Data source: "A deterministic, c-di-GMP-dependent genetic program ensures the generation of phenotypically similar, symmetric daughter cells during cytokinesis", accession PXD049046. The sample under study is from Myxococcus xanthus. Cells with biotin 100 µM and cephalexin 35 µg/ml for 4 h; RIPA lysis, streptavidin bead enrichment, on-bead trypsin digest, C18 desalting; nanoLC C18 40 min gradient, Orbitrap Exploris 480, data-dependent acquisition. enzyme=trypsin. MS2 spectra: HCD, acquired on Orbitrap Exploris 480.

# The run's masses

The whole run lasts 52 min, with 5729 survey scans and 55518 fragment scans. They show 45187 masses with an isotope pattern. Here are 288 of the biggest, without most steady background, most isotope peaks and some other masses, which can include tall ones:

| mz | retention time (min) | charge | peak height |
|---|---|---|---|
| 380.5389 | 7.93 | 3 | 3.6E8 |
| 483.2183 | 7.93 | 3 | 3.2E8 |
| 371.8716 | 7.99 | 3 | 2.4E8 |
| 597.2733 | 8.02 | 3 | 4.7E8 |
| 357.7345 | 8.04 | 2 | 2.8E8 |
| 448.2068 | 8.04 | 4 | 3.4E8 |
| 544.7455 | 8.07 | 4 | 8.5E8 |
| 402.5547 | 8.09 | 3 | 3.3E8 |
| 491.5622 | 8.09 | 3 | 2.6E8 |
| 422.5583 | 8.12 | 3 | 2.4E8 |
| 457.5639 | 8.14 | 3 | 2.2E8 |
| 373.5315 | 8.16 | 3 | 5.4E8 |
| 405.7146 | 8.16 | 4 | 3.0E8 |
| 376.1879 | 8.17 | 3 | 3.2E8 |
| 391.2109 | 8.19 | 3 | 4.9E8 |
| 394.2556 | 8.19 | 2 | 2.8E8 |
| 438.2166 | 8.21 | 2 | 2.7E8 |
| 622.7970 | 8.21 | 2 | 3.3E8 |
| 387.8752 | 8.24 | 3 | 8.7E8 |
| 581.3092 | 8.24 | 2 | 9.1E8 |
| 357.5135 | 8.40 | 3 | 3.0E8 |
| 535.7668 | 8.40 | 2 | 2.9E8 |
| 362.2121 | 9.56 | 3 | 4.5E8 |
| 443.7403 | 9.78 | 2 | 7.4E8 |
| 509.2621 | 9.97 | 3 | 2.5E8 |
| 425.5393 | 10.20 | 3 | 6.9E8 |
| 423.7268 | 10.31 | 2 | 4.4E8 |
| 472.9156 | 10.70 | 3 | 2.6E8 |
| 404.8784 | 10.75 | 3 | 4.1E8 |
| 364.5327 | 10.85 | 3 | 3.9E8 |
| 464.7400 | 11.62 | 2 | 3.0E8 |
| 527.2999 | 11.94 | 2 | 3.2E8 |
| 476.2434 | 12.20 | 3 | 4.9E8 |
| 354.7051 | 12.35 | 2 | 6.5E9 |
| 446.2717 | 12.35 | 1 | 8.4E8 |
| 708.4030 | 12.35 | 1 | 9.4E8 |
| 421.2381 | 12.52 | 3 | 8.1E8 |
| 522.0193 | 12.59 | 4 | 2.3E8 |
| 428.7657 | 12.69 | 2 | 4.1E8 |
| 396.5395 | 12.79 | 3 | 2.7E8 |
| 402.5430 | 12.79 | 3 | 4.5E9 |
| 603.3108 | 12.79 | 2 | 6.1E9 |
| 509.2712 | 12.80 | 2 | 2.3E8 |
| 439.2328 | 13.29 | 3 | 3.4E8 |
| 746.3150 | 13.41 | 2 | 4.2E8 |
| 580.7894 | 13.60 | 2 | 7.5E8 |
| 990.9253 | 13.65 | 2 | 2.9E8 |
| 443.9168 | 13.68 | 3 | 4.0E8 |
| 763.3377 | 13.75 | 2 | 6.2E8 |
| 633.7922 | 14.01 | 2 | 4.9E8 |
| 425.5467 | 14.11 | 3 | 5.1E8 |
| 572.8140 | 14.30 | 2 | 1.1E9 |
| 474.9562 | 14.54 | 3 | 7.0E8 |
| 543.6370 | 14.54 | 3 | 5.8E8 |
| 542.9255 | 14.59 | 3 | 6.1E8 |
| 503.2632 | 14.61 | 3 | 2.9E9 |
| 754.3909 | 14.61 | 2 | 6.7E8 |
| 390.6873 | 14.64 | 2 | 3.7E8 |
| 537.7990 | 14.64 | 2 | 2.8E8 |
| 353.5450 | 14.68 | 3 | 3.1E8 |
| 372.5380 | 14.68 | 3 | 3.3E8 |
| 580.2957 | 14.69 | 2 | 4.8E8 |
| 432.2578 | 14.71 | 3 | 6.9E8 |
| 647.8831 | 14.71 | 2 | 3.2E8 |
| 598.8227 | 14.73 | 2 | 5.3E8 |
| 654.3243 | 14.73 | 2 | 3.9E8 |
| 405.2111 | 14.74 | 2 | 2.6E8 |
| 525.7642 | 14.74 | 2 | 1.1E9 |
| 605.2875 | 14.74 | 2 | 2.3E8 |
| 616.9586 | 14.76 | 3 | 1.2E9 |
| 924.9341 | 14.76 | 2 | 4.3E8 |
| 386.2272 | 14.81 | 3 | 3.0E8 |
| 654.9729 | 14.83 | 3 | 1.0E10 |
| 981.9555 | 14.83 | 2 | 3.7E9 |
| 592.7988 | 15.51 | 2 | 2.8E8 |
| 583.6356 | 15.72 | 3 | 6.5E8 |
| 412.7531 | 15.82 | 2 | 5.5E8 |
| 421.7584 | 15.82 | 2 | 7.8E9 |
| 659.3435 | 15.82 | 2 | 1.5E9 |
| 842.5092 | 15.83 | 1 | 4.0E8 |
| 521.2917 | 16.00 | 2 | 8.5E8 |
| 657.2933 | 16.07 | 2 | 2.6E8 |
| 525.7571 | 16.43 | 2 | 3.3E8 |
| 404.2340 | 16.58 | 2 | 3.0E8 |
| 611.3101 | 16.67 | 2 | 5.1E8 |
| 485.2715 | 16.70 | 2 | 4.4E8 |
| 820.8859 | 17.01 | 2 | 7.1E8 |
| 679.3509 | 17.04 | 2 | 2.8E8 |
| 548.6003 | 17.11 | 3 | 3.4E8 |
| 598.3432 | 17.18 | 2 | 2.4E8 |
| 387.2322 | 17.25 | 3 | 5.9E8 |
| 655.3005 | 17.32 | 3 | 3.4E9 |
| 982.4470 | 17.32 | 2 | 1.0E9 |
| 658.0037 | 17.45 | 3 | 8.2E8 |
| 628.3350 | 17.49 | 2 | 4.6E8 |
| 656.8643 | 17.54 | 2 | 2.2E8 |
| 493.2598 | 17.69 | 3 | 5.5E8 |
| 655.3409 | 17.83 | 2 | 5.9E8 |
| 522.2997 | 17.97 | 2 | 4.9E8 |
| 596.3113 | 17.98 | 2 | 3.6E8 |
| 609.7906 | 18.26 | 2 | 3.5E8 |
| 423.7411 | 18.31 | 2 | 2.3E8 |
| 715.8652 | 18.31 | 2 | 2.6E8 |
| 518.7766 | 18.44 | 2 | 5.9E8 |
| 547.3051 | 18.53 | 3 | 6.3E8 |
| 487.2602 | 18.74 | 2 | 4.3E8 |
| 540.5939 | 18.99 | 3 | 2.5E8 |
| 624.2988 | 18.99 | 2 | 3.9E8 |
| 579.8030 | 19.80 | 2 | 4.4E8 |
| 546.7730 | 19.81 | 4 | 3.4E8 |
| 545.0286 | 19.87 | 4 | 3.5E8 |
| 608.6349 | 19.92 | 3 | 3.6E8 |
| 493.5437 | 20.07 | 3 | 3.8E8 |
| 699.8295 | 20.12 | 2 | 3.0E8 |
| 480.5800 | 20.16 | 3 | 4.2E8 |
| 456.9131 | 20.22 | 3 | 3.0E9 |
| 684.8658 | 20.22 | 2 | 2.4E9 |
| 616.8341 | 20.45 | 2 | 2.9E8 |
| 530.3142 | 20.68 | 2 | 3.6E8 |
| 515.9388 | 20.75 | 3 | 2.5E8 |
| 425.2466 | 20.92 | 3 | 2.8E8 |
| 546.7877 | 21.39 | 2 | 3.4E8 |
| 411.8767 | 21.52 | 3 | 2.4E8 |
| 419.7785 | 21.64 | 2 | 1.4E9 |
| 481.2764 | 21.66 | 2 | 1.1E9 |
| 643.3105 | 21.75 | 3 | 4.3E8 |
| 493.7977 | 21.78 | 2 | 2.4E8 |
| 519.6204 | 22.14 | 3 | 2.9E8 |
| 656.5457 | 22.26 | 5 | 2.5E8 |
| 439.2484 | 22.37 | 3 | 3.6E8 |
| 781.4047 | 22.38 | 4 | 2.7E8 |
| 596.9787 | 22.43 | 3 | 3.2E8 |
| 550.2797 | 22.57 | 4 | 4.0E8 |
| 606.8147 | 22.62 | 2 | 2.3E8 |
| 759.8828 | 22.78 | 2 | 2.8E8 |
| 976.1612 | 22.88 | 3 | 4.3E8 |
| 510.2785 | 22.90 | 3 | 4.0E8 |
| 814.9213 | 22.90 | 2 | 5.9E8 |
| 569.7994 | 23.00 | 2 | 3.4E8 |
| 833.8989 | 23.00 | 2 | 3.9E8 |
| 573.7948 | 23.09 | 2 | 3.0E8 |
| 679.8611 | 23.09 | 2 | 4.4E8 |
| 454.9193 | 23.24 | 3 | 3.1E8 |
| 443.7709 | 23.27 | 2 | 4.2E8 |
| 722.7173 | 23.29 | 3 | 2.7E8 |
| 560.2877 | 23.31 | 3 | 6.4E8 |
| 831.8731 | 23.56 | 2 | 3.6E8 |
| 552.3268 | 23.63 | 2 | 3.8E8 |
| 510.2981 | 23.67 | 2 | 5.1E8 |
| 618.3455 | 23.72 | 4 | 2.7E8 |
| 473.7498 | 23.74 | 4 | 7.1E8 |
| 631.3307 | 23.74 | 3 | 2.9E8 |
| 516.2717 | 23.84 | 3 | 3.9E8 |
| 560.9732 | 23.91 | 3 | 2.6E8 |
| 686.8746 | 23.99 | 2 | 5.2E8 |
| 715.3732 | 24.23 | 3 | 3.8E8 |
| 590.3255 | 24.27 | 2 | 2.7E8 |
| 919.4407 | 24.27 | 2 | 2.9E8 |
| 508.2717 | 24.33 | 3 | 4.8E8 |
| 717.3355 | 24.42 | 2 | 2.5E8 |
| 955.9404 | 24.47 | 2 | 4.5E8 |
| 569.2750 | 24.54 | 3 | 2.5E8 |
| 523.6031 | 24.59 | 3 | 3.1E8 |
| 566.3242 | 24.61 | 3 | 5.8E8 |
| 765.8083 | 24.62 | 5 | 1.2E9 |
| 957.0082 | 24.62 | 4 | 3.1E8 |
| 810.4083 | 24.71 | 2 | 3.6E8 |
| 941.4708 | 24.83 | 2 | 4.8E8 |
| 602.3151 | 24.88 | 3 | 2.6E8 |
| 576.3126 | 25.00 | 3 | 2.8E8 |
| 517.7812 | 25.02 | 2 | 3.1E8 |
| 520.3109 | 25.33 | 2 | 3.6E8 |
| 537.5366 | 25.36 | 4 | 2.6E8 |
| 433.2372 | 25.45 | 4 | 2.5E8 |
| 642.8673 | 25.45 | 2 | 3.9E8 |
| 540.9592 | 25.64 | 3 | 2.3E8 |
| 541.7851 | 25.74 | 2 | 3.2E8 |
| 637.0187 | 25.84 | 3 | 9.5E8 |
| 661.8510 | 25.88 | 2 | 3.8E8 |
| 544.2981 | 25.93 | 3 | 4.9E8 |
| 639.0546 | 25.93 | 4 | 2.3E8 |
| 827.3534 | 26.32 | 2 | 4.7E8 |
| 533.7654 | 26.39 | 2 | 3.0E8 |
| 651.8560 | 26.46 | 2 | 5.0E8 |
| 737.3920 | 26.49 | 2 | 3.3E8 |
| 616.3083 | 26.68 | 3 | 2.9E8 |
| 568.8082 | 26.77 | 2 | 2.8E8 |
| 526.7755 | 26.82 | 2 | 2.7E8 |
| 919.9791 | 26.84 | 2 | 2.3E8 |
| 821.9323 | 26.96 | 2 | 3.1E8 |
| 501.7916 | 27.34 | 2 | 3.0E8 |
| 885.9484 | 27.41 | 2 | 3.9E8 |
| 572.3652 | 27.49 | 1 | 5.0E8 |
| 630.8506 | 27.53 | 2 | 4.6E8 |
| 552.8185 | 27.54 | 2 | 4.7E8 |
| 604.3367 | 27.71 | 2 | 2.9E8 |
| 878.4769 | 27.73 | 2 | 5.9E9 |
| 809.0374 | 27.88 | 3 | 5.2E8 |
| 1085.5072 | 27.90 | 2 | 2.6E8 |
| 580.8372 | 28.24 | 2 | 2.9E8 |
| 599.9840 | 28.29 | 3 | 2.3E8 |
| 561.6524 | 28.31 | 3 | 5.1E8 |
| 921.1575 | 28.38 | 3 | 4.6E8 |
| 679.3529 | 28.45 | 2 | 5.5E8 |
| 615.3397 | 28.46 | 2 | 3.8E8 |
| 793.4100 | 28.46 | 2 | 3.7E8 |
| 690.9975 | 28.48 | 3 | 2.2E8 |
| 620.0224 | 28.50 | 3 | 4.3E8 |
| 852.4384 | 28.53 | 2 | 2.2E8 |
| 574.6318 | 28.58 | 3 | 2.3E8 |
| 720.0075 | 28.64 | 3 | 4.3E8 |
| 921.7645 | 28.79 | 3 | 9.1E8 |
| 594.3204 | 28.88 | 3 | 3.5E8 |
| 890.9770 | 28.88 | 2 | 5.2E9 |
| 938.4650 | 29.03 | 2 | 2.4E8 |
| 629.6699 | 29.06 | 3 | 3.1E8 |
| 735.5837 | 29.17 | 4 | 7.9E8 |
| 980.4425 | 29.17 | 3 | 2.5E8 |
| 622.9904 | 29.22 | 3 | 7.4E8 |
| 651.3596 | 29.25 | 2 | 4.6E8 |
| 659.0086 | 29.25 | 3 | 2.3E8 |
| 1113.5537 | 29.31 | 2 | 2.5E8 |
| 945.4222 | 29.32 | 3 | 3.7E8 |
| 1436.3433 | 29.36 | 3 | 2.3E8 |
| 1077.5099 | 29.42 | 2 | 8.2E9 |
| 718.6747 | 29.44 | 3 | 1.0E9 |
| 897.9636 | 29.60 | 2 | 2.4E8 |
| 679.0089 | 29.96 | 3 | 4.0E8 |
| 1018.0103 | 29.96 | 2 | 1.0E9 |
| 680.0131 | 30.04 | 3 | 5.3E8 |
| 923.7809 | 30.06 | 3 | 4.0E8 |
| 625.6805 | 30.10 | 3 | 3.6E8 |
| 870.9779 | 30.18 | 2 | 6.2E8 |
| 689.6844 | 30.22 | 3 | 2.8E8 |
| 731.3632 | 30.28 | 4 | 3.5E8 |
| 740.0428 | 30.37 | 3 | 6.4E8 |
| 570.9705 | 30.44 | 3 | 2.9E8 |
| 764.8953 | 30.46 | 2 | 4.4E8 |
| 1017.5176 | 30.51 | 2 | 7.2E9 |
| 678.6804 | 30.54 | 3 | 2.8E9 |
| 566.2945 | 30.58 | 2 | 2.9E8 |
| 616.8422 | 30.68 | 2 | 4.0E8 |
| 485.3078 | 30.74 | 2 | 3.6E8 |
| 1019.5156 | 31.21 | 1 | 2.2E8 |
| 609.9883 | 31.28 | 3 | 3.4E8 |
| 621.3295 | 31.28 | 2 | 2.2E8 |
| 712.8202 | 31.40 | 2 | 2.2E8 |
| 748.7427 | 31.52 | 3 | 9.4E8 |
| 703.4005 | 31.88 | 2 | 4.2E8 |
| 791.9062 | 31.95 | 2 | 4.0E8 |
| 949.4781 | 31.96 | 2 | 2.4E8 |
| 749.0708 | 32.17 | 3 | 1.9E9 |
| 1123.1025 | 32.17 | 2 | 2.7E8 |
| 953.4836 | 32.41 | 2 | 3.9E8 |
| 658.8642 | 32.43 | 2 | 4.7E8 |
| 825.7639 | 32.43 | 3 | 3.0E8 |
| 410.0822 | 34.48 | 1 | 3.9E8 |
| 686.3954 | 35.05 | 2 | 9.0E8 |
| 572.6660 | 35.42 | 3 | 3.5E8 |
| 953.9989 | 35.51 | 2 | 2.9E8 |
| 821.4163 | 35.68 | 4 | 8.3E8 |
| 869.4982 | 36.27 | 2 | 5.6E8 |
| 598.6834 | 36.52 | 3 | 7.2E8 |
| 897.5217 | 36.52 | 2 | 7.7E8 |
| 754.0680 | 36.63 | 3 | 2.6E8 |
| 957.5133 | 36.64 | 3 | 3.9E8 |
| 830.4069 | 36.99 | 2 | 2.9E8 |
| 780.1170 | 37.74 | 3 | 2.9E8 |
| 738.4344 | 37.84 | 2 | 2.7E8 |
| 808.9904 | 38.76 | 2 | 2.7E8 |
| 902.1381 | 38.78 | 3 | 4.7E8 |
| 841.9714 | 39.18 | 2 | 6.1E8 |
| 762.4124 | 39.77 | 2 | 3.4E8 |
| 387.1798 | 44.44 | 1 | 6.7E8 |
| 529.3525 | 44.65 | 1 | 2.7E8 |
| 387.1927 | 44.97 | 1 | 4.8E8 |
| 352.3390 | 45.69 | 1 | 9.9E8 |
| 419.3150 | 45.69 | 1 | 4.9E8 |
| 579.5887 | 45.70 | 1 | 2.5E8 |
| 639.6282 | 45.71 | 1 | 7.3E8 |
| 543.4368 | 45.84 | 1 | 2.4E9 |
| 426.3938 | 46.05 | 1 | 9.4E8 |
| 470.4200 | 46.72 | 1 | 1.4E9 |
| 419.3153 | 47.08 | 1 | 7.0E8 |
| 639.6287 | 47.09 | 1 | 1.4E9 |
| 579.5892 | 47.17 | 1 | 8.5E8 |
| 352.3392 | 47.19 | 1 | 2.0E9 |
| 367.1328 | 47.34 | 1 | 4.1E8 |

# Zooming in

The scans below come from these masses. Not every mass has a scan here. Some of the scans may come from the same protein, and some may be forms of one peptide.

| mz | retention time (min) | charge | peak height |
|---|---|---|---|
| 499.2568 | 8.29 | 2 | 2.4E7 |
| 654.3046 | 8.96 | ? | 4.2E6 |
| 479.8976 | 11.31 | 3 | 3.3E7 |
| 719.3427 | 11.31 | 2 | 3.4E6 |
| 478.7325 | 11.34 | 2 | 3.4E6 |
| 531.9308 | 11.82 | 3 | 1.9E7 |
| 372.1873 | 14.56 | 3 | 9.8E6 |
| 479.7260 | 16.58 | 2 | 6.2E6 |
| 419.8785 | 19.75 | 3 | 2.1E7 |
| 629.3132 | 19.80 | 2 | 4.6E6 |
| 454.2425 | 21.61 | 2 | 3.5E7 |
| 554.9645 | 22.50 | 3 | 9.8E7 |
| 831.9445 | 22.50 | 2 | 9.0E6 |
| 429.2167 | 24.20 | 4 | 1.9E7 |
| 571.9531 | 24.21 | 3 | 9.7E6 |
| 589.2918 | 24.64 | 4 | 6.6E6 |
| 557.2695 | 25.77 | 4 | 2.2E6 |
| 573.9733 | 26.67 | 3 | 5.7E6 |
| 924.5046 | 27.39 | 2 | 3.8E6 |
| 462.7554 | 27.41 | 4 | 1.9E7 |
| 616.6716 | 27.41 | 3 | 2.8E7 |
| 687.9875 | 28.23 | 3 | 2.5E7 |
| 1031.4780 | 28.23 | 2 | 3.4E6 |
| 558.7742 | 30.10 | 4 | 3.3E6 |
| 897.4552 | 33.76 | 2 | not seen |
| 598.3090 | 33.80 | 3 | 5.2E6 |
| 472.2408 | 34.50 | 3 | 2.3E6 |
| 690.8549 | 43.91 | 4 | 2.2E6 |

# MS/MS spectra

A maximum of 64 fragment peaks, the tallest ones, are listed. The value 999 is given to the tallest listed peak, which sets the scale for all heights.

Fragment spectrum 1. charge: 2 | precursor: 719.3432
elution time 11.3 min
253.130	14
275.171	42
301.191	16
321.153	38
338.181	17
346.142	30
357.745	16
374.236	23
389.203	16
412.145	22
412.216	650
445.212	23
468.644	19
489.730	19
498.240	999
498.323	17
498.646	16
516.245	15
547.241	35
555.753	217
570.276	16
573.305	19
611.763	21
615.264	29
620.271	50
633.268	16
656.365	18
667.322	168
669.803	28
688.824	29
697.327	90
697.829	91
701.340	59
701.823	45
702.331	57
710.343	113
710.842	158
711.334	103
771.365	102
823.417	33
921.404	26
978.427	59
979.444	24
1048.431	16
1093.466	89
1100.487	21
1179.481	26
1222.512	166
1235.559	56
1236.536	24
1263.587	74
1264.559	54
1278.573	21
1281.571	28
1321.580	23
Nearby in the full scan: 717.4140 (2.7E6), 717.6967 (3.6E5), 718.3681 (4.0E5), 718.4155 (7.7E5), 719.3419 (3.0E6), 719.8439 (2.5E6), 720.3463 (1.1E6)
Sequence: VVEDGDRPMTYR
Confidence: confident
Source protein: 1,4-alpha-glucan branching enzyme GlgB (glgB, Q1D654)
Peak assignments:
338.18 y2
570.28 y4
667.32 y5
823.42 y6
412.22 y6++
498.24 y8++
555.75 y9++
620.27 y10++
669.80 y11++
615.26 b6
771.37 b7
1100.49 b10
1263.59 b11
321.15 y2-NH3
978.43 y8-NH3
489.73 y8-NH3++
1093.47 y9-NH3
547.24 y9-NH3++
1222.51 y10-NH3
611.76 y10-NH3++
1321.58 y11-NH3
710.34 parent-H2O++
710.84 parent-NH3++

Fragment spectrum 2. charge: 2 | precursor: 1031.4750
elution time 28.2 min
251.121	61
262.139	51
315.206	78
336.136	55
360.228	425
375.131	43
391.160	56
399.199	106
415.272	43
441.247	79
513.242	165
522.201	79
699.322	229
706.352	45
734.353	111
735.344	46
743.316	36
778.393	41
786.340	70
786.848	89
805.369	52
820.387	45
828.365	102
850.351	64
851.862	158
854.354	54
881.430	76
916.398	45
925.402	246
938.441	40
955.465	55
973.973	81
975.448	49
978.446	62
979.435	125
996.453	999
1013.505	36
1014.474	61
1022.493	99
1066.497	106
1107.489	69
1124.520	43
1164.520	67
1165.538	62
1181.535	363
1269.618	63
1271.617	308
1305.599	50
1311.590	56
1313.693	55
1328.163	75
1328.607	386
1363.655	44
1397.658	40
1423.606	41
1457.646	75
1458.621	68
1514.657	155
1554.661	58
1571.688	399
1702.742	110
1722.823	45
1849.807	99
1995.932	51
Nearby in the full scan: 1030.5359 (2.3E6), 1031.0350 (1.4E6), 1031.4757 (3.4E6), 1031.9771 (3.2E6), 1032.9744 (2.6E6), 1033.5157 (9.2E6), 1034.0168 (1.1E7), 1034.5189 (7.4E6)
Sequence: LVFMGGEFGQPAEWNHDK
Confidence: confident
Source protein: 1,4-alpha-glucan branching enzyme GlgB (glgB, Q1D654)
Peak assignments:
262.14 y2
399.20 y3
513.24 y4
699.32 y5
828.37 y6
996.45 y8
1124.52 y9
1181.54 y10
1328.61 y11
1457.65 y12
1514.66 y13
1571.69 y14
786.34 y14++
1702.74 y15
851.86 y15++
1849.81 y16
925.40 y16++
360.23 b3
734.35 b7
881.43 b8
938.44 b9
1066.50 b10
1363.66 b13
978.45 y8-H2O
979.44 y8-NH3
1107.49 y9-NH3
1164.52 y10-NH3
1311.59 y11-NH3
1554.66 y14-NH3
916.40 y16-H2O++
336.14 int FMG
375.13 int MGGE
391.16 int GGEF
786.85 y14++ M+1

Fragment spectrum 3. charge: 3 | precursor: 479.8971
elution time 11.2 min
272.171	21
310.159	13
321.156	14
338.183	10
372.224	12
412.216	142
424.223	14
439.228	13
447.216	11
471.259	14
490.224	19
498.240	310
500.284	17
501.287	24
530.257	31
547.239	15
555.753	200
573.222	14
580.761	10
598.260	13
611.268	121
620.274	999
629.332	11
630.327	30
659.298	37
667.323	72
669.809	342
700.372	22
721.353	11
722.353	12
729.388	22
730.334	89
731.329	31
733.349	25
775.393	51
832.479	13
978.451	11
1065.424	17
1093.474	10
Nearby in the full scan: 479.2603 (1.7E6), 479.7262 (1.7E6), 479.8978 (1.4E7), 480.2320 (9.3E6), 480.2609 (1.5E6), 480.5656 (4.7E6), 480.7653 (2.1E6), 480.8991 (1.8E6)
Same neutral mass as scan 1, at another charge and at about the same time. Recurring here: that scan's y2, y5, y6++, y8++, y9++, y10++ and y11++.
Sequence: VVEDGDRPMTYR
Confidence: confident
Source protein: 1,4-alpha-glucan branching enzyme GlgB (glgB, Q1D654)
Peak assignments:
338.18 y2
439.23 y3
667.32 y5
412.22 y6++
498.24 y8++
555.75 y9++
620.27 y10++
669.81 y11++
321.16 y2-NH3
978.45 y8-NH3
1093.47 y9-NH3
547.24 y9-NH3++
611.27 y10-H2O++

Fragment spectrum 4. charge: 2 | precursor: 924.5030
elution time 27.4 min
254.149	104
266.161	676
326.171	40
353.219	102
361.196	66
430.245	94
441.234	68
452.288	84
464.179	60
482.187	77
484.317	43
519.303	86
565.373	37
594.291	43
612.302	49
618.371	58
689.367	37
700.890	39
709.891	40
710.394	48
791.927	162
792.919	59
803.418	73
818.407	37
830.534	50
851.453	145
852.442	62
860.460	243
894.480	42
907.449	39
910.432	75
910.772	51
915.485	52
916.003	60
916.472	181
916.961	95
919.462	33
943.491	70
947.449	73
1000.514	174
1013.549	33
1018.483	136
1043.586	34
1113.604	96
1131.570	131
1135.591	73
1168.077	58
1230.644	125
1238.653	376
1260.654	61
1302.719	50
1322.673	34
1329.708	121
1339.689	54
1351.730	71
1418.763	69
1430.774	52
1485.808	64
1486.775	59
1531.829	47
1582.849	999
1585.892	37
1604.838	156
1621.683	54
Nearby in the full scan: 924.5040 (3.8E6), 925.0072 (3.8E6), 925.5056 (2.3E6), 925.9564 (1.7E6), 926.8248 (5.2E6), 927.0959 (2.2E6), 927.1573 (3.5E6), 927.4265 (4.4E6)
Sequence: KHPGVVVIAEESTAWPK
Confidence: confident
Source protein: 1,4-alpha-glucan branching enzyme GlgB (glgB, Q1D654)
Peak assignments:
430.25 y3
689.37 y6
818.41 y7
947.45 y8
1018.48 y9
1131.57 y10
1230.64 y11
1329.71 y12
1485.81 y14
1582.85 y15
791.93 y15++
860.46 y16++
266.16 b2
519.30 b5
618.37 b6
830.53 b8
1418.76 b14
709.89 b14++
1604.84 b15
851.45 b16++
700.89 b14-H2O++
916.00 parent-NH3++
254.15 int PGV
353.22 int PGVV
452.29 int PGVVV
565.37 int PGVVVI
710.39 b14++ M+1

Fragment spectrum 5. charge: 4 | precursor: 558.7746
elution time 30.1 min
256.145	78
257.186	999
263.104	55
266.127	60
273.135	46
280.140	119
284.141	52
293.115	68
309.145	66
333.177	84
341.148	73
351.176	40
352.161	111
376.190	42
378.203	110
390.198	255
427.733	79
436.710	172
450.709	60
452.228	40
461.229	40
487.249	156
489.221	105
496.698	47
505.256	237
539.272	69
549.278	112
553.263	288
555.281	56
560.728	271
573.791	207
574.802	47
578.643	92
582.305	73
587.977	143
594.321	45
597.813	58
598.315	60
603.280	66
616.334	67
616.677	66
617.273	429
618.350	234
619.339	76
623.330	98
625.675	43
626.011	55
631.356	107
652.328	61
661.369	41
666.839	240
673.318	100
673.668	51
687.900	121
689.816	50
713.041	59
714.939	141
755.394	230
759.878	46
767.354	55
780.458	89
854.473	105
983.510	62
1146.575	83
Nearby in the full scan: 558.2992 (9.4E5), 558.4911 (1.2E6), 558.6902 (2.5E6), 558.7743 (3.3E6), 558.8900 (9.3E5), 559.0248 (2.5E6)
Sequence: DVHHQPWSVYEVHLGSWR
Confidence: confident
Source protein: 1,4-alpha-glucan branching enzyme GlgB (glgB, Q1D654)
Peak assignments:
505.26 y4
755.39 y6
378.20 y6++
854.47 y7
427.73 y7++
983.51 y8
1146.58 y9
573.79 y9++
623.33 y10++
666.84 y11++
759.88 y12++
539.27 y13+++
673.32 y16+++
352.16 b3
489.22 b4
617.27 b5
309.15 b5++
450.71 b7++
689.82 b11++
487.25 y4-H2O
461.23 a4

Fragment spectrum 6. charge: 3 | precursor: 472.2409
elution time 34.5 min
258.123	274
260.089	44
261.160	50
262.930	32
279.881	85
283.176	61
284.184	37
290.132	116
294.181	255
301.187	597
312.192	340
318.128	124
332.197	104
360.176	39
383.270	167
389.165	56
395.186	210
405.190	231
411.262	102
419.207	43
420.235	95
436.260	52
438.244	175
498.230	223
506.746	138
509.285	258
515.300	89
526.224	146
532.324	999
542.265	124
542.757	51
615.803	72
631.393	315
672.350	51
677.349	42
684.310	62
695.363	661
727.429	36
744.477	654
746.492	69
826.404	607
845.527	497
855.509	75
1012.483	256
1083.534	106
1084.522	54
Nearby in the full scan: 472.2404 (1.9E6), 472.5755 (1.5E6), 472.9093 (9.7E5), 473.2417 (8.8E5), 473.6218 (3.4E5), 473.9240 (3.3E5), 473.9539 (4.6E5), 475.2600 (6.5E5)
Sequence: ALFAWMWAHPGK
Confidence: confident
Source protein: 1,4-alpha-glucan branching enzyme GlgB (glgB, Q1D654)
Peak assignments:
301.19 y3
438.24 y4
509.29 y5
695.36 y6
826.40 y7
1012.48 y8
506.75 y8++
1083.53 y9
542.27 y9++
615.80 y10++
672.35 y11++
332.20 b3
283.18 y3-H2O
420.24 y4-H2O
405.19 y7-NH3++
498.23 y8-NH3++
258.12 int AW
261.16 int LF
290.13 int WM-CO
318.13 int WM
389.17 int AWM
395.19 int WAH
526.22 int MWAH

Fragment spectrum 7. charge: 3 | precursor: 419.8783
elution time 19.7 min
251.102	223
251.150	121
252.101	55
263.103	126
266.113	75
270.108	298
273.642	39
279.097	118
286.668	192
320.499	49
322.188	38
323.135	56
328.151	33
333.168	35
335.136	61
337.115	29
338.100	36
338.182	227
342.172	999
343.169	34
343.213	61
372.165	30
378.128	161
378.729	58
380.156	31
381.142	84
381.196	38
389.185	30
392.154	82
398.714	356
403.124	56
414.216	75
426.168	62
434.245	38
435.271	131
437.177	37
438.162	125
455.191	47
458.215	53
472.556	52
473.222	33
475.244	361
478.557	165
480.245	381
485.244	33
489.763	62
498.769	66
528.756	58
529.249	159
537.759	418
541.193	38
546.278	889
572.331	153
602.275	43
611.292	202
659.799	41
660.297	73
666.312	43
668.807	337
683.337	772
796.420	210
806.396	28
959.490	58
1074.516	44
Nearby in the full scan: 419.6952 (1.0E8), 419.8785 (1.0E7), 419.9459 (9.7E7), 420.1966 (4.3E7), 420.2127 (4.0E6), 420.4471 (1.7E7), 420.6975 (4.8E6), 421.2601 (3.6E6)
Sequence: ENEEAIHFLR
Confidence: fairly confident
Source protein: 1,4-alpha-glucan branching enzyme GlgB (glgB, Q1D654)
Peak assignments:
435.27 y3
572.33 y4
286.67 y4++
343.21 y5++
378.73 y6++
434.25 y7-H2O++
498.77 y8-H2O++
Probable co-eluting peptide: GQGPDFDYLHAHYR (4+, m/z 419.70): y2 338.18, b5 455.19, y3 475.24, y4 546.28, y5 683.34, y6 796.42, y7 959.49, y8 1074.52

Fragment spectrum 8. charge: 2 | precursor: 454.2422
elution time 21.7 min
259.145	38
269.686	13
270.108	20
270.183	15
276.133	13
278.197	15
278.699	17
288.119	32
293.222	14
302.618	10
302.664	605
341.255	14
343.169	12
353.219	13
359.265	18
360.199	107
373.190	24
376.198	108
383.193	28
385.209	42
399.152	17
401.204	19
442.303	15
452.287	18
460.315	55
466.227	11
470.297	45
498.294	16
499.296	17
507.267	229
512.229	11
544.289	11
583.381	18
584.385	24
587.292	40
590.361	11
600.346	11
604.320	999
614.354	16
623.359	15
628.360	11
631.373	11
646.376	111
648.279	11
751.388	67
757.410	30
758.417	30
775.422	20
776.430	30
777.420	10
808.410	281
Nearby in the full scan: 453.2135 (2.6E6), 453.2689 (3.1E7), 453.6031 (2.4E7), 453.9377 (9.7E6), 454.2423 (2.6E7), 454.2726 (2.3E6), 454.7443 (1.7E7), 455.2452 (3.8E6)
Sequence: VGFPFQGR
Confidence: confident
Source protein: 1,4-alpha-glucan branching enzyme GlgB (glgB, Q1D654)
Peak assignments:
360.20 y3
507.27 y4
604.32 y5
302.66 y5++
751.39 y6
376.20 y6++
808.41 y7
343.17 y3-NH3
587.29 y5-NH3
276.13 int FQ
373.19 int PFQ
Probable co-eluting peptide: LKVELEGETIVK (3+, m/z 453.27): b3 341.26, y3 359.27, y4 460.32, b4 470.30, b5 583.38, y6 646.38, y7 775.42

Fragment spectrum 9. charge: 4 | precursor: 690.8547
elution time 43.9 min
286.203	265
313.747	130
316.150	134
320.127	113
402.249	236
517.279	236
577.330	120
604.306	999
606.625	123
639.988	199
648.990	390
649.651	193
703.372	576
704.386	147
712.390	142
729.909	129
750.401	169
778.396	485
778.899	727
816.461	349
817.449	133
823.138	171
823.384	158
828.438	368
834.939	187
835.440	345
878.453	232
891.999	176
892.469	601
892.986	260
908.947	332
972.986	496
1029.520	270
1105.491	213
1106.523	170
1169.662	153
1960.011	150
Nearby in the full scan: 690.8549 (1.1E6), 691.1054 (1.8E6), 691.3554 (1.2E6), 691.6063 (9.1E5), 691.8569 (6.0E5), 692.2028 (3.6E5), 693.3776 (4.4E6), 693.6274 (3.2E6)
Sequence: SLDWHLTHDPGHHGILQLVSDLNR
Confidence: fairly confident
Source protein: 1,4-alpha-glucan branching enzyme GlgB (glgB, Q1D654)
Peak assignments:
402.25 y3
517.28 y4
604.31 y5
703.37 y6
816.46 y7
828.44 y15++
316.15 b3
1105.49 b9
908.95 b16++
972.99 b17++
648.99 b17+++
1029.52 b18++
577.33 y10-NH3++

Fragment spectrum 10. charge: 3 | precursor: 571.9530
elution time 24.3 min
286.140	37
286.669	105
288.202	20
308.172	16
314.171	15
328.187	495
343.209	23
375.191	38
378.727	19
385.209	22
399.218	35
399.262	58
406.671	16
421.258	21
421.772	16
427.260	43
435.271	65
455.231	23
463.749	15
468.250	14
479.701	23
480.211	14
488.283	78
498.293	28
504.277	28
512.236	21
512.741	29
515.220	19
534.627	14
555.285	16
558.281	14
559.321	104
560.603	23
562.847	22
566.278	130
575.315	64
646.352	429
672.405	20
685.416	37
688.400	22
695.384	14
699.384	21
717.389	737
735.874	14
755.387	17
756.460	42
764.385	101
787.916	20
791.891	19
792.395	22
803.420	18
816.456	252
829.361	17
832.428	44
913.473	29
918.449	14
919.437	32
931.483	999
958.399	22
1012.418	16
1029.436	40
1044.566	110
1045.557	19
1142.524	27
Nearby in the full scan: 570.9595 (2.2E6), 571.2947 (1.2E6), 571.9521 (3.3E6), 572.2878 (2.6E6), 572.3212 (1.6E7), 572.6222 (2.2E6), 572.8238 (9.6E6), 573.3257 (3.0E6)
Against scan 7, the neutral mass is about 456.22 Da heavier. Shared peaks include scan 7's y3, y4++, y5++ and y6++.
Sequence: WGGRENEEAIHFLR
Confidence: confident
Source protein: 1,4-alpha-glucan branching enzyme GlgB (glgB, Q1D654)
Peak assignments:
288.20 y2
435.27 y3
286.67 y4++
685.42 y5
343.21 y5++
756.46 y6
378.73 y6++
735.87 y12++
764.39 y13++
829.36 b7
958.40 b8
479.70 b8++
1029.44 b9
515.22 b9++
1142.52 b10
755.39 y13-H2O++
406.67 b7-NH3++
1012.42 b9-NH3
566.28 parent-NH3+++
Probable co-eluting peptide: VLDVASALEAR (2+, m/z 572.32): b3 328.19, y4 488.28, b5 498.29, y5 559.32, y6 646.35, y7 717.39, y8 816.46, y9 931.48, y10 1044.57

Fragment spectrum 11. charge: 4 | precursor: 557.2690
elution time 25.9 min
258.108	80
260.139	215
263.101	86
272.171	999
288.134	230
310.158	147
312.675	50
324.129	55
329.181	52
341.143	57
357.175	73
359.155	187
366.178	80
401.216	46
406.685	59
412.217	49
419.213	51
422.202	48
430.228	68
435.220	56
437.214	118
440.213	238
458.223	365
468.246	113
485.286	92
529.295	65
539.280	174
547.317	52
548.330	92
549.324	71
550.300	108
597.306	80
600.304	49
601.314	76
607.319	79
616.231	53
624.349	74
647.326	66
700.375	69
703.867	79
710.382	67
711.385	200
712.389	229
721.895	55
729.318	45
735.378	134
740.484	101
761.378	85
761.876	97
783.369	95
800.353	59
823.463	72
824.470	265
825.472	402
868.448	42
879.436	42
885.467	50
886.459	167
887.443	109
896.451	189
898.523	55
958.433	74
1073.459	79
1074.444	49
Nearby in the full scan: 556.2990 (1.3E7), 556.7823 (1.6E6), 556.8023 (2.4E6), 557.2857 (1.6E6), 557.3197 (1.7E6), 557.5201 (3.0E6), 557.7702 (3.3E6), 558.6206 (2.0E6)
Sequence: DLHALGQFDGTALYEHADPR
Confidence: fairly confident
Source protein: 1,4-alpha-glucan branching enzyme GlgB (glgB, Q1D654)
Peak assignments:
272.17 y2
366.18 b3
437.21 b4
550.30 b5
607.32 b6
735.38 b7
324.13 int HAD
Probable co-eluting peptide: TWLYSIATR (2+, m/z 555.80): b2 288.13, b3 401.22, y5 547.32, y6 710.38, y7 823.46

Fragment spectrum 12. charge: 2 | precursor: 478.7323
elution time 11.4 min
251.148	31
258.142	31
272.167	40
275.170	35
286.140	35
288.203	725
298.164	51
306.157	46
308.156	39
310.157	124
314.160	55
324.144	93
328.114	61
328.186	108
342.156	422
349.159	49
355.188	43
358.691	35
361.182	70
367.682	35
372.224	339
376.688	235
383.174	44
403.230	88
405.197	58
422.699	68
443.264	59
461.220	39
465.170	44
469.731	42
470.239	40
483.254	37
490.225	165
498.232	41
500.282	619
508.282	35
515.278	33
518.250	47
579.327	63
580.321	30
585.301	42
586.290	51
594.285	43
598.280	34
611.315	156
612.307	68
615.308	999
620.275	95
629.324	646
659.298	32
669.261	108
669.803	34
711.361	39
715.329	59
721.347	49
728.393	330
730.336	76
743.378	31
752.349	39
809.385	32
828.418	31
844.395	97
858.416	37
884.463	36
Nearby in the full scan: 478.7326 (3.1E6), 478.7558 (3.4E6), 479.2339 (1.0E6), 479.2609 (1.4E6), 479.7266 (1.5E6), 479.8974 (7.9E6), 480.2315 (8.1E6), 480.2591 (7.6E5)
Sequence: FGHPDDLR
Confidence: confident
Source protein: 1,4-alpha-glucan branching enzyme GlgB (glgB, Q1D654)
Peak assignments:
288.20 y2
403.23 y3
518.25 y4
615.31 y5
308.16 y5++
376.69 y6++
809.39 y7
405.20 y7++
342.16 b3
669.26 b6
598.28 y5-NH3
367.68 y6-H2O++
324.14 b3-H2O
314.16 a3
469.73 parent-H2O++
328.11 int PDD
465.17 int HPDD

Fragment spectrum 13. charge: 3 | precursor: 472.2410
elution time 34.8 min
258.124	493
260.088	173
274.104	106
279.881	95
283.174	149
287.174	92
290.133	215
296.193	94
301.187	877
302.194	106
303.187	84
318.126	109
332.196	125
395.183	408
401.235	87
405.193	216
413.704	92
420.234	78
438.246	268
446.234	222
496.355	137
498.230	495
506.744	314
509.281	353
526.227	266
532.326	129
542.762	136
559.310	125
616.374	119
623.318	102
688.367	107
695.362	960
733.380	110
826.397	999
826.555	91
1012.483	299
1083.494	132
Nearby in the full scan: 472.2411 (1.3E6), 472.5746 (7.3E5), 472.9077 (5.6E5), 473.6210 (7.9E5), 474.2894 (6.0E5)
The same precursor as scan 6 and at about the same time. Recurring here: that scan's b3, y3, y4, y5, y6, y7, y8 and y8++.
Sequence: ALFAWMWAHPGK
Confidence: confident
Source protein: 1,4-alpha-glucan branching enzyme GlgB (glgB, Q1D654)
Peak assignments:
301.19 y3
438.25 y4
509.28 y5
695.36 y6
826.40 y7
413.70 y7++
1012.48 y8
506.74 y8++
332.20 b3
283.17 y3-H2O
420.23 y4-H2O
405.19 y7-NH3++
498.23 y8-NH3++
258.12 int AW
290.13 int WM-CO
318.13 int WM
395.18 int WAH

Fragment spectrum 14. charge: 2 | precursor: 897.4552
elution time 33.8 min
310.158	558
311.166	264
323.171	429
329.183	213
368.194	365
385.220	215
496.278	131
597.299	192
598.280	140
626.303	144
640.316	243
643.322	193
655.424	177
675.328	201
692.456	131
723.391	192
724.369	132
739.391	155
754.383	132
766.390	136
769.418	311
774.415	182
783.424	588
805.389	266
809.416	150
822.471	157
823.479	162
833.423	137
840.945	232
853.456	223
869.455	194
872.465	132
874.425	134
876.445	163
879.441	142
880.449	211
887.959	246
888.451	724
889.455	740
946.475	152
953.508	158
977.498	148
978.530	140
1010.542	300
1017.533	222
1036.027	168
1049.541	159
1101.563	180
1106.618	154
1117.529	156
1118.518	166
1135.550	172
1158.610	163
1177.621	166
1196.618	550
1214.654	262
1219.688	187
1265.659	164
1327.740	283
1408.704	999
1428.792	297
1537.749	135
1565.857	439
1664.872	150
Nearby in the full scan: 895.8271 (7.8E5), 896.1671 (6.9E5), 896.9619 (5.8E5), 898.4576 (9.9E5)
Sequence: KGAQPDWGTLVFNFGR isolated at M+1
Confidence: leaning
Source protein: 1,4-alpha-glucan branching enzyme GlgB (glgB, Q1D654), if the peptide is right
Peak assignments:
640.32 y5
739.39 y6
953.51 y8
1010.54 y9
1196.62 y10
1408.70 y12
385.22 b4
597.30 b6
368.19 b4-NH3
887.96 parent-H2O++
888.45 parent-NH3++

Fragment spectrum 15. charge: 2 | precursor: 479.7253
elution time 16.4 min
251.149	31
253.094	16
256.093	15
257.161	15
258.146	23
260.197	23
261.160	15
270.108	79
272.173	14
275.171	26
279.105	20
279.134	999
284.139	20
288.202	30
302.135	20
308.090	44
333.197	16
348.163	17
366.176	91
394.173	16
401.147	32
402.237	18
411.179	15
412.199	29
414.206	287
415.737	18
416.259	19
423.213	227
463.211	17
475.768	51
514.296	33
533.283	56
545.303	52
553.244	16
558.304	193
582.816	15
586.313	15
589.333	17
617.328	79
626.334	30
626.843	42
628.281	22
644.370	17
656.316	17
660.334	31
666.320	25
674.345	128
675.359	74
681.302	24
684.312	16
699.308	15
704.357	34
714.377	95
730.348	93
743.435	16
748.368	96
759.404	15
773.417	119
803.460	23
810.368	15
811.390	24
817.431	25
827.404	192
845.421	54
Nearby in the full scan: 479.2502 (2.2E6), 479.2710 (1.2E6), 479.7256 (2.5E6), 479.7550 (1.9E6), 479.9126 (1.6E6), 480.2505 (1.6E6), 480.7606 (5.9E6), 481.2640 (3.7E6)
Sequence: MPGDPWQK
Confidence: confident
Source protein: 1,4-alpha-glucan branching enzyme GlgB (glgB, Q1D654)
Peak assignments:
275.17 y2
558.30 y4
730.35 y6
827.40 y7
414.21 y7++
401.15 b4
257.16 y2-H2O
258.15 y2-NH3
270.11 int PGD
412.20 int PWQ
553.24 int PGDPW
681.30 int PGDPWQ
Probable co-eluting peptide: LPMGNLDAK (2+, m/z 479.76): y6 617.33, b6 626.33, y7 748.37, y8 845.42

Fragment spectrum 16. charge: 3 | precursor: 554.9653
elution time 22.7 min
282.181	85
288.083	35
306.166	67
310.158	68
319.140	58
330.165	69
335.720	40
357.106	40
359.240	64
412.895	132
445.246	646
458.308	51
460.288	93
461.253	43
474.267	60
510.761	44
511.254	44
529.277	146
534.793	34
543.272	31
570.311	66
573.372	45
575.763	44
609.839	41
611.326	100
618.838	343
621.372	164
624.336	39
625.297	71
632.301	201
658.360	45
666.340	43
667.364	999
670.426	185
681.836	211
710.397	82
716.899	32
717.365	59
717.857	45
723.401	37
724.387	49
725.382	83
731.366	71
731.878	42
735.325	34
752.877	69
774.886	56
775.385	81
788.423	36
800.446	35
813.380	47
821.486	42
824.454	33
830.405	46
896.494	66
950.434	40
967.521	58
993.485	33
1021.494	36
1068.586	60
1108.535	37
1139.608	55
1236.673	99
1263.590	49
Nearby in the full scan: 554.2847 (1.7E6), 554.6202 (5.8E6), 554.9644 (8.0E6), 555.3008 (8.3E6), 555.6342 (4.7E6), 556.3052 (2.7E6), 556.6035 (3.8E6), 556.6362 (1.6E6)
Sequence: TEVPPATASVVHDLAR
Confidence: confident
Source protein: 1,4-alpha-glucan branching enzyme GlgB (glgB, Q1D654)
Peak assignments:
359.24 y3
474.27 y4
611.33 y5
306.17 y5++
710.40 y6
896.49 y8
1068.59 y10
534.79 y10++
1139.61 y11
570.31 y11++
1236.67 y12
618.84 y12++
667.36 y13++
445.25 y13+++
716.90 y14++
330.17 b3
609.84 y12-H2O++
658.36 y13-H2O++

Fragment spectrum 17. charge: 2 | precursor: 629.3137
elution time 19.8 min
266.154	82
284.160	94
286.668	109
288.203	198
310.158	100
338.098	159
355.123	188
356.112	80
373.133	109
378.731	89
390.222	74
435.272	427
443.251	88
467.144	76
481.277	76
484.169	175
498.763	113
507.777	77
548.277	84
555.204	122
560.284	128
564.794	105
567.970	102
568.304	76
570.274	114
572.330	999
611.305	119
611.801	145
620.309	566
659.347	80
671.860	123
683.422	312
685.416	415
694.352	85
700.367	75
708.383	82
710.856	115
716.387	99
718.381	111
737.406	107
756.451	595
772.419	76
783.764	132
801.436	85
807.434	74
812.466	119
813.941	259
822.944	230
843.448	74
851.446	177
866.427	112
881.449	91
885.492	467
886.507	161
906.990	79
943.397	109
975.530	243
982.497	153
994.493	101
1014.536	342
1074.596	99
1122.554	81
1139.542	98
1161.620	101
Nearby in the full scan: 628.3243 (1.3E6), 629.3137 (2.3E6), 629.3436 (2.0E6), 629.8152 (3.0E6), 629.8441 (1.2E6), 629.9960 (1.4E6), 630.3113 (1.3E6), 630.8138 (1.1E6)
Same neutral mass as scan 7, at another charge and at about the same time. Shared peaks include that scan's y3, y4 and y6++.
Sequence: ENEEAIHFLR
Confidence: confident
Source protein: 1,4-alpha-glucan branching enzyme GlgB (glgB, Q1D654)
Peak assignments:
288.20 y2
435.27 y3
572.33 y4
685.42 y5
756.45 y6
378.73 y6++
885.49 y7
443.25 y7++
1014.54 y8
507.78 y8++
564.79 y9++
373.13 b3
498.76 y8-H2O++
355.12 b3-H2O
356.11 b3-NH3
484.17 b4-H2O
555.20 b5-H2O
620.31 parent-H2O++

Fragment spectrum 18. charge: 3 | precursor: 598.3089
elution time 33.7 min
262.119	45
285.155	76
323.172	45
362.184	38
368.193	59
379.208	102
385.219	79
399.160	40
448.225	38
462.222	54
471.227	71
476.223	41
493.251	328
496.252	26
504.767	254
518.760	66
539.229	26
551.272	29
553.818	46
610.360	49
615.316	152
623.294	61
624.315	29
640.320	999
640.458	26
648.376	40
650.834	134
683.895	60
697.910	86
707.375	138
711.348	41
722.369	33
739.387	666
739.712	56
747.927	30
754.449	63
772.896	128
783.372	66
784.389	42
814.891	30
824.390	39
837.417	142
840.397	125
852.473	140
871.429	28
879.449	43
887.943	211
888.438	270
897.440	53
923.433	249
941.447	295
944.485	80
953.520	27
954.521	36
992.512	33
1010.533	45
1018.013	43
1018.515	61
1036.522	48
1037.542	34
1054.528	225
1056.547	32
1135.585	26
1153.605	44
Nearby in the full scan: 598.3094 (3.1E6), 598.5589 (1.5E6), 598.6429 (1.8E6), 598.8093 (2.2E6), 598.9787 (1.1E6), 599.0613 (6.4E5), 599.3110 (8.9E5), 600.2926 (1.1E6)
Sequence: KGAQPDWGTLVFNFGR
Confidence: confident
Source protein: 1,4-alpha-glucan branching enzyme GlgB (glgB, Q1D654)
Peak assignments:
379.21 y3
493.25 y4
640.32 y5
739.39 y6
852.47 y7
953.52 y8
1010.53 y9
385.22 b4
783.37 b7
840.40 b8
941.45 b9
471.23 b9++
1054.53 b10
1153.61 b11
650.83 b12++
362.18 y3-NH3
476.22 y4-NH3
623.29 y5-NH3
368.19 b4-NH3
923.43 b9-H2O
462.22 b9-H2O++
1036.52 b10-H2O
518.76 b10-H2O++
1135.59 b11-H2O
262.12 int FN

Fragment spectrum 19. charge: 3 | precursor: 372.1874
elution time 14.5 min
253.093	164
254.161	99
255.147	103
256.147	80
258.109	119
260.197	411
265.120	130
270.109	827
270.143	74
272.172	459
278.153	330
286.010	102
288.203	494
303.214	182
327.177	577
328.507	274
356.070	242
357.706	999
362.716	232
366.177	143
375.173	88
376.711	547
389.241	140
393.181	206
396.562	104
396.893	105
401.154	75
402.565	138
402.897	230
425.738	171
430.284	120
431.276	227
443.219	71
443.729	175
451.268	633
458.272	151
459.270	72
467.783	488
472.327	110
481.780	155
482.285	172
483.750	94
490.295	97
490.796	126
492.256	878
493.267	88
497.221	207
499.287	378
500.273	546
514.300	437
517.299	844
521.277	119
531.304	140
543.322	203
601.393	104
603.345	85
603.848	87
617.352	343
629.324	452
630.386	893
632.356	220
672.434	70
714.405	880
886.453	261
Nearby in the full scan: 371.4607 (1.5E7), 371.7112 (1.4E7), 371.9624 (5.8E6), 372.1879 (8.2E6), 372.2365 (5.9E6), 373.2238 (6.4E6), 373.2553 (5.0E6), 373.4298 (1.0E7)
Against scan 15, this peptide measures about 156.10 Da heavier. Moved by the same mass, divided by the ion's charge: scan 15's y2 to 431.28 (y3 here), y4 to 714.41 (y5 here), y6 to 886.45 (y7 here), y7++ to 492.26 (y8++ here).
Sequence: MPGDPWQKR
Confidence: confident
Source protein: 1,4-alpha-glucan branching enzyme GlgB (glgB, Q1D654)
Peak assignments:
303.21 y2
431.28 y3
617.35 y4
714.41 y5
357.71 y5++
886.45 y7
443.73 y7++
492.26 y8++
328.51 y8+++
270.11 int PGD

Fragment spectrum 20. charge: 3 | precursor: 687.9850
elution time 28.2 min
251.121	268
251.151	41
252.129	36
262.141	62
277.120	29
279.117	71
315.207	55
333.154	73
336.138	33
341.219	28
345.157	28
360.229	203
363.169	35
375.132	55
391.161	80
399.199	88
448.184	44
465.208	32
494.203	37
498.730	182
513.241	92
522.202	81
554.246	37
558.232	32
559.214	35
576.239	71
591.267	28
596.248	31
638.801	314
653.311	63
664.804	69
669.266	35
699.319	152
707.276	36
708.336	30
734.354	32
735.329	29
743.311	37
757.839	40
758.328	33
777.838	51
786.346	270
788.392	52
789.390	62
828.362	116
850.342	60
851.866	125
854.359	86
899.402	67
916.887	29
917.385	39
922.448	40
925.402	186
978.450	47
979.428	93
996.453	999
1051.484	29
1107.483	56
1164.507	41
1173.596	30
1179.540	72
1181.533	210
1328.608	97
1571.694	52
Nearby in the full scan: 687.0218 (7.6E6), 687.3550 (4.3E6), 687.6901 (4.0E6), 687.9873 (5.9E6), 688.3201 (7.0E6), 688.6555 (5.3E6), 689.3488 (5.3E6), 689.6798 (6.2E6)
Same neutral mass as scan 2, at another charge and at about the same time. Recurring here: that scan's y6, y8, y10, y11, y14, y14++, y15++ and y16++.
Sequence: LVFMGGEFGQPAEWNHDK
Confidence: confident
Source protein: 1,4-alpha-glucan branching enzyme GlgB (glgB, Q1D654)
Peak assignments:
262.14 y2
399.20 y3
513.24 y4
699.32 y5
828.36 y6
899.40 y7
996.45 y8
498.73 y8++
1181.53 y10
591.27 y10++
1328.61 y11
664.80 y11++
757.84 y13++
1571.69 y14
786.35 y14++
851.87 y15++
925.40 y16++
360.23 b3
734.35 b7
978.45 y8-H2O
979.43 y8-NH3
1107.48 y9-NH3
554.25 y9-NH3++
1164.51 y10-NH3
777.84 y14-NH3++
916.89 y16-NH3++
251.12 int FM-CO
277.12 int EF
279.12 int FM
333.15 int FGQ
336.14 int FMG
375.13 int MGGE
391.16 int GGEF
917.39 y16-NH3++ M+1

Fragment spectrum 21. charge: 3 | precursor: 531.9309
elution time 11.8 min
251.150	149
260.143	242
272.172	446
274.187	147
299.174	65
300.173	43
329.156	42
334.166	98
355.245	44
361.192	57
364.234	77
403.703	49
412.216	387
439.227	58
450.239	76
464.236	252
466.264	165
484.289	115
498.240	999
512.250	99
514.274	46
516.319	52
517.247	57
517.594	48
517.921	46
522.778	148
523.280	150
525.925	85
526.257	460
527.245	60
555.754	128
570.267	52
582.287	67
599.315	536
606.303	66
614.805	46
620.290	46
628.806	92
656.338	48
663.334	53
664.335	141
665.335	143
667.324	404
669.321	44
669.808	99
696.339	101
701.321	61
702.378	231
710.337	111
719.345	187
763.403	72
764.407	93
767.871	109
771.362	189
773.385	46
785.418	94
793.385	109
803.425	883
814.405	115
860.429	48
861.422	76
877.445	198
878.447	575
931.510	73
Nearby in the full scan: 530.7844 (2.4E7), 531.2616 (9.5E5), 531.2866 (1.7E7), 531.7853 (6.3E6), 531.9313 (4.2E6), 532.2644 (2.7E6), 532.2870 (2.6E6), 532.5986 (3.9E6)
Relative to scan 1, the neutral mass is about 156.10 Da heavier. The peaks in common include scan 1's y4, y5, y6++, y8++, y9++ and y11++. Shifted by that mass: scan 1's b6 to 771.36 (b7 here).
Sequence: RVVEDGDRPMTYR
Confidence: confident
Source protein: 1,4-alpha-glucan branching enzyme GlgB (glgB, Q1D654)
Peak assignments:
439.23 y3
570.27 y4
667.32 y5
334.17 y5++
412.22 y6++
498.24 y8++
555.75 y9++
669.81 y11++
719.35 y12++
355.25 b3
484.29 b4
599.32 b5
656.34 b6
771.36 b7
464.24 b8++
628.81 b11++
710.34 b12++
403.70 y6-NH3++
582.29 b5-NH3
620.29 b11-NH3++
525.93 parent-H2O+++
526.26 parent-NH3+++
329.16 int GDR
Probable co-eluting peptide: LHLAENDPR (2+, m/z 532.78): b2 251.15, y2 272.17, b3 364.23, y6 701.32, b7 793.39, y7 814.41

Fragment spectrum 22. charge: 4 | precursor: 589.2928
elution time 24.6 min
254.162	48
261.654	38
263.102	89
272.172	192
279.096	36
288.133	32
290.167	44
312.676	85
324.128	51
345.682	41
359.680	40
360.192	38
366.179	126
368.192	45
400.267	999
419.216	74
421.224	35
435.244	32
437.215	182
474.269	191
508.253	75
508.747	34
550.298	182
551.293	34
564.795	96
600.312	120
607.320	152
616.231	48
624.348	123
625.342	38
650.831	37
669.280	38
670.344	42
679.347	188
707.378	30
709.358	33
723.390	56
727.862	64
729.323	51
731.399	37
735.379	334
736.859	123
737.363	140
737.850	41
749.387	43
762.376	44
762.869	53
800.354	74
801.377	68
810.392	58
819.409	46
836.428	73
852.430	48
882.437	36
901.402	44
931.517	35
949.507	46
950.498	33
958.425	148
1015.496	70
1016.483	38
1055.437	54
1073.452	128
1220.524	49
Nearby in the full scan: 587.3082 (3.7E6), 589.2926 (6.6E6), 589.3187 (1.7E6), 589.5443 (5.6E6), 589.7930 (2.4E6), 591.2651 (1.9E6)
Against scan 11, the neutral mass is about 128.10 Da heavier. Recurring here: scan 11's b3, b4, b5, b6 and b7. Shifted by that mass: scan 11's y2 to 400.27 (y3 here).
Sequence: DLHALGQFDGTALYEHADPRK
Confidence: confident
Source protein: 1,4-alpha-glucan branching enzyme GlgB (glgB, Q1D654)
Peak assignments:
400.27 y3
723.39 y6
852.43 y7
1015.50 y8
508.25 y8++
564.80 y9++
600.31 y10++
650.83 y11++
679.35 y12++
736.86 y13++
810.39 y14++
709.36 y19+++
366.18 b3
437.22 b4
550.30 b5
607.32 b6
735.38 b7
368.19 b7++
882.44 b8
670.34 b13++
727.86 y13-H2O++
359.68 b7-NH3++
254.16 int PR
263.10 int FD
324.13 int HAD
737.36 y13++ M+1

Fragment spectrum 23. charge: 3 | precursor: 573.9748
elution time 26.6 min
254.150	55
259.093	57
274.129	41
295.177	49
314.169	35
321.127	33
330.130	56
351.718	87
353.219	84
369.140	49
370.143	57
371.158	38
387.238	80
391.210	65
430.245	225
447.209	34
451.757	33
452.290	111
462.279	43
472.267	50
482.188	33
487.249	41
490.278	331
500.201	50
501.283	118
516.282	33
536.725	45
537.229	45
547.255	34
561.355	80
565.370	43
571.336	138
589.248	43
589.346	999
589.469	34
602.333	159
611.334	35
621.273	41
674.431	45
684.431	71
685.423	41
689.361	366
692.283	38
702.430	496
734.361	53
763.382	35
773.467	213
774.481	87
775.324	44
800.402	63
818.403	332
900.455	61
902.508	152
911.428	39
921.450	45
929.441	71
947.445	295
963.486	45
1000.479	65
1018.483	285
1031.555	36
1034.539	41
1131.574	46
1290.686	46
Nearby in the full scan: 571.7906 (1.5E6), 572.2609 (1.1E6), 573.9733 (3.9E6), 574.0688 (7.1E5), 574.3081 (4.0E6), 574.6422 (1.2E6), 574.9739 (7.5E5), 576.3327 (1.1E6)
Relative to scan 4, the neutral mass is about 128.09 Da lighter. Shared peaks include that scan's y3, y6, y7, y8, y9 and y10. Moved by the same mass: that scan's b5 to 391.21 (b4 here), b6 to 490.28 (b5 here), b8 to 702.43 (b7 here), b14 to 1290.69 (b13 here).
Sequence: HPGVVVIAEESTAWPK
Confidence: confident
Source protein: 1,4-alpha-glucan branching enzyme GlgB (glgB, Q1D654)
Peak assignments:
430.25 y3
501.28 y4
602.33 y5
689.36 y6
818.40 y7
947.45 y8
1018.48 y9
1131.57 y10
391.21 b4
490.28 b5
589.35 b6
295.18 b6++
702.43 b7
351.72 b7++
773.47 b8
387.24 b8++
902.51 b9
451.76 b9++
1031.56 b10
516.28 b10++
1290.69 b13
800.40 y7-H2O
929.44 y8-H2O
1000.48 y9-H2O
274.13 b3-H2O
472.27 b5-H2O
571.34 b6-H2O
462.28 a5
561.36 a6
674.43 a7
254.15 int PGV
259.09 int EE
314.17 int IAE
330.13 int AEE
353.22 int PGVV
452.29 int PGVVV
565.37 int PGVVVI

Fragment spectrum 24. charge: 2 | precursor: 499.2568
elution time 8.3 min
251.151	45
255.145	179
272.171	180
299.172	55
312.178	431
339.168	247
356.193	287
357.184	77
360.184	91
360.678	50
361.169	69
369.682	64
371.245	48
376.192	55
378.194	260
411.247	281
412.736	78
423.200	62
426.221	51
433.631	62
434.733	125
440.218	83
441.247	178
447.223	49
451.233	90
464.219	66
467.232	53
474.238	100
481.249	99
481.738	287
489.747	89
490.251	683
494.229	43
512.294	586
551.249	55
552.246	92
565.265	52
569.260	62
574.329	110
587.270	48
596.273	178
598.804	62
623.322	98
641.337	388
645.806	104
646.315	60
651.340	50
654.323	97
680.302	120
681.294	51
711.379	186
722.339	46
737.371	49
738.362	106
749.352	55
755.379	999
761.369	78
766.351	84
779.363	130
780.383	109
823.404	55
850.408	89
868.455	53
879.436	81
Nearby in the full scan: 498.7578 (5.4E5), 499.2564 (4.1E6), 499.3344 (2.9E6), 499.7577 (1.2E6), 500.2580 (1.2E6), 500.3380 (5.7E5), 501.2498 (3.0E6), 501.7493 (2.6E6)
Sequence: ELNETVHR
Confidence: confident
Source protein: 1,4-alpha-glucan branching enzyme GlgB (glgB, Q1D654)
Peak assignments:
312.18 y2
411.25 y3
512.29 y4
641.34 y5
755.38 y6
378.19 y6++
868.46 y7
434.73 y7++
587.27 b5
823.40 b7
623.32 y5-H2O
737.37 y6-H2O
738.36 y6-NH3
369.68 y6-NH3++
426.22 y7-NH3++
339.17 b3-H2O
569.26 b5-H2O
490.25 parent-H2O++
Probable co-eluting peptide: DGLHEQVAK (2+, m/z 498.76): b4 423.20, b6 680.30, y6 711.38, b7 779.36, b8 850.41

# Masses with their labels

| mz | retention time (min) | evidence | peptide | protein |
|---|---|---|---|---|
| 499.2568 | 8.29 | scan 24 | ELNETVHR | glgB |
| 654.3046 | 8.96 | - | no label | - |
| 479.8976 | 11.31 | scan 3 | VVEDGDRPMTYR | glgB |
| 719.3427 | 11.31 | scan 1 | VVEDGDRPMTYR | glgB |
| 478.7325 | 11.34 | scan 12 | FGHPDDLR | glgB |
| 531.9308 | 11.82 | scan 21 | RVVEDGDRPMTYR | glgB |
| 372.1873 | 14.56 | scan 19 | MPGDPWQKR | glgB |
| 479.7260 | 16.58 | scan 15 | MPGDPWQK | glgB |
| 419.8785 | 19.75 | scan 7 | ENEEAIHFLR | glgB |
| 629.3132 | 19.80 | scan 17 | ENEEAIHFLR | glgB |
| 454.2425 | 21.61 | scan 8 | VGFPFQGR | glgB |
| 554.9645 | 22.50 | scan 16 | TEVPPATASVVHDLAR | glgB |
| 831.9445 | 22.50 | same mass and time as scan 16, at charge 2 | TEVPPATASVVHDLAR | glgB |
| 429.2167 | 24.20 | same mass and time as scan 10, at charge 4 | WGGRENEEAIHFLR | glgB |
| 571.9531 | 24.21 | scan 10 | WGGRENEEAIHFLR | glgB |
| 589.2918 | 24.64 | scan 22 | DLHALGQFDGTALYEHADPRK | glgB |
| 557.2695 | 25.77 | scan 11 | DLHALGQFDGTALYEHADPR | glgB |
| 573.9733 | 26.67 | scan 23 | HPGVVVIAEESTAWPK | glgB |
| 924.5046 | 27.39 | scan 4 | KHPGVVVIAEESTAWPK | glgB |
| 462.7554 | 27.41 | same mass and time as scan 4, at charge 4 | KHPGVVVIAEESTAWPK | glgB |
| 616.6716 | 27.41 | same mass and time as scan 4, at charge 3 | KHPGVVVIAEESTAWPK | glgB |
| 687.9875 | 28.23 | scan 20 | LVFMGGEFGQPAEWNHDK | glgB |
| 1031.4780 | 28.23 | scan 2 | LVFMGGEFGQPAEWNHDK | glgB |
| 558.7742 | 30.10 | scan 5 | DVHHQPWSVYEVHLGSWR | glgB |
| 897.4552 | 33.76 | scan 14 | KGAQPDWGTLVFNFGR isolated at M+1 (uncertain) | glgB, if the peptide is right |
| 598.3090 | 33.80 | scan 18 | KGAQPDWGTLVFNFGR | glgB |
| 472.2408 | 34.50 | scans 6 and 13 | ALFAWMWAHPGK | glgB |
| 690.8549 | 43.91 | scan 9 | SLDWHLTHDPGHHGILQLVSDLNR | glgB |

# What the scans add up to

- Scans 1, 2, 3, 4, 5, 6, 7, 8, 9, 10, 11, 12, 13, 15, 16, 17, 18, 19, 20, 21, 22, 23 and 24: 19 peptides of 1,4-alpha-glucan branching enzyme GlgB (glgB, Q1D654). These scans cover residues 213-228, 245-275, 321-328, 353-388, 436-474, 548-556, 561-572, 574-615 and 675-682 of its 734 residues. Scan 14 may belong here too.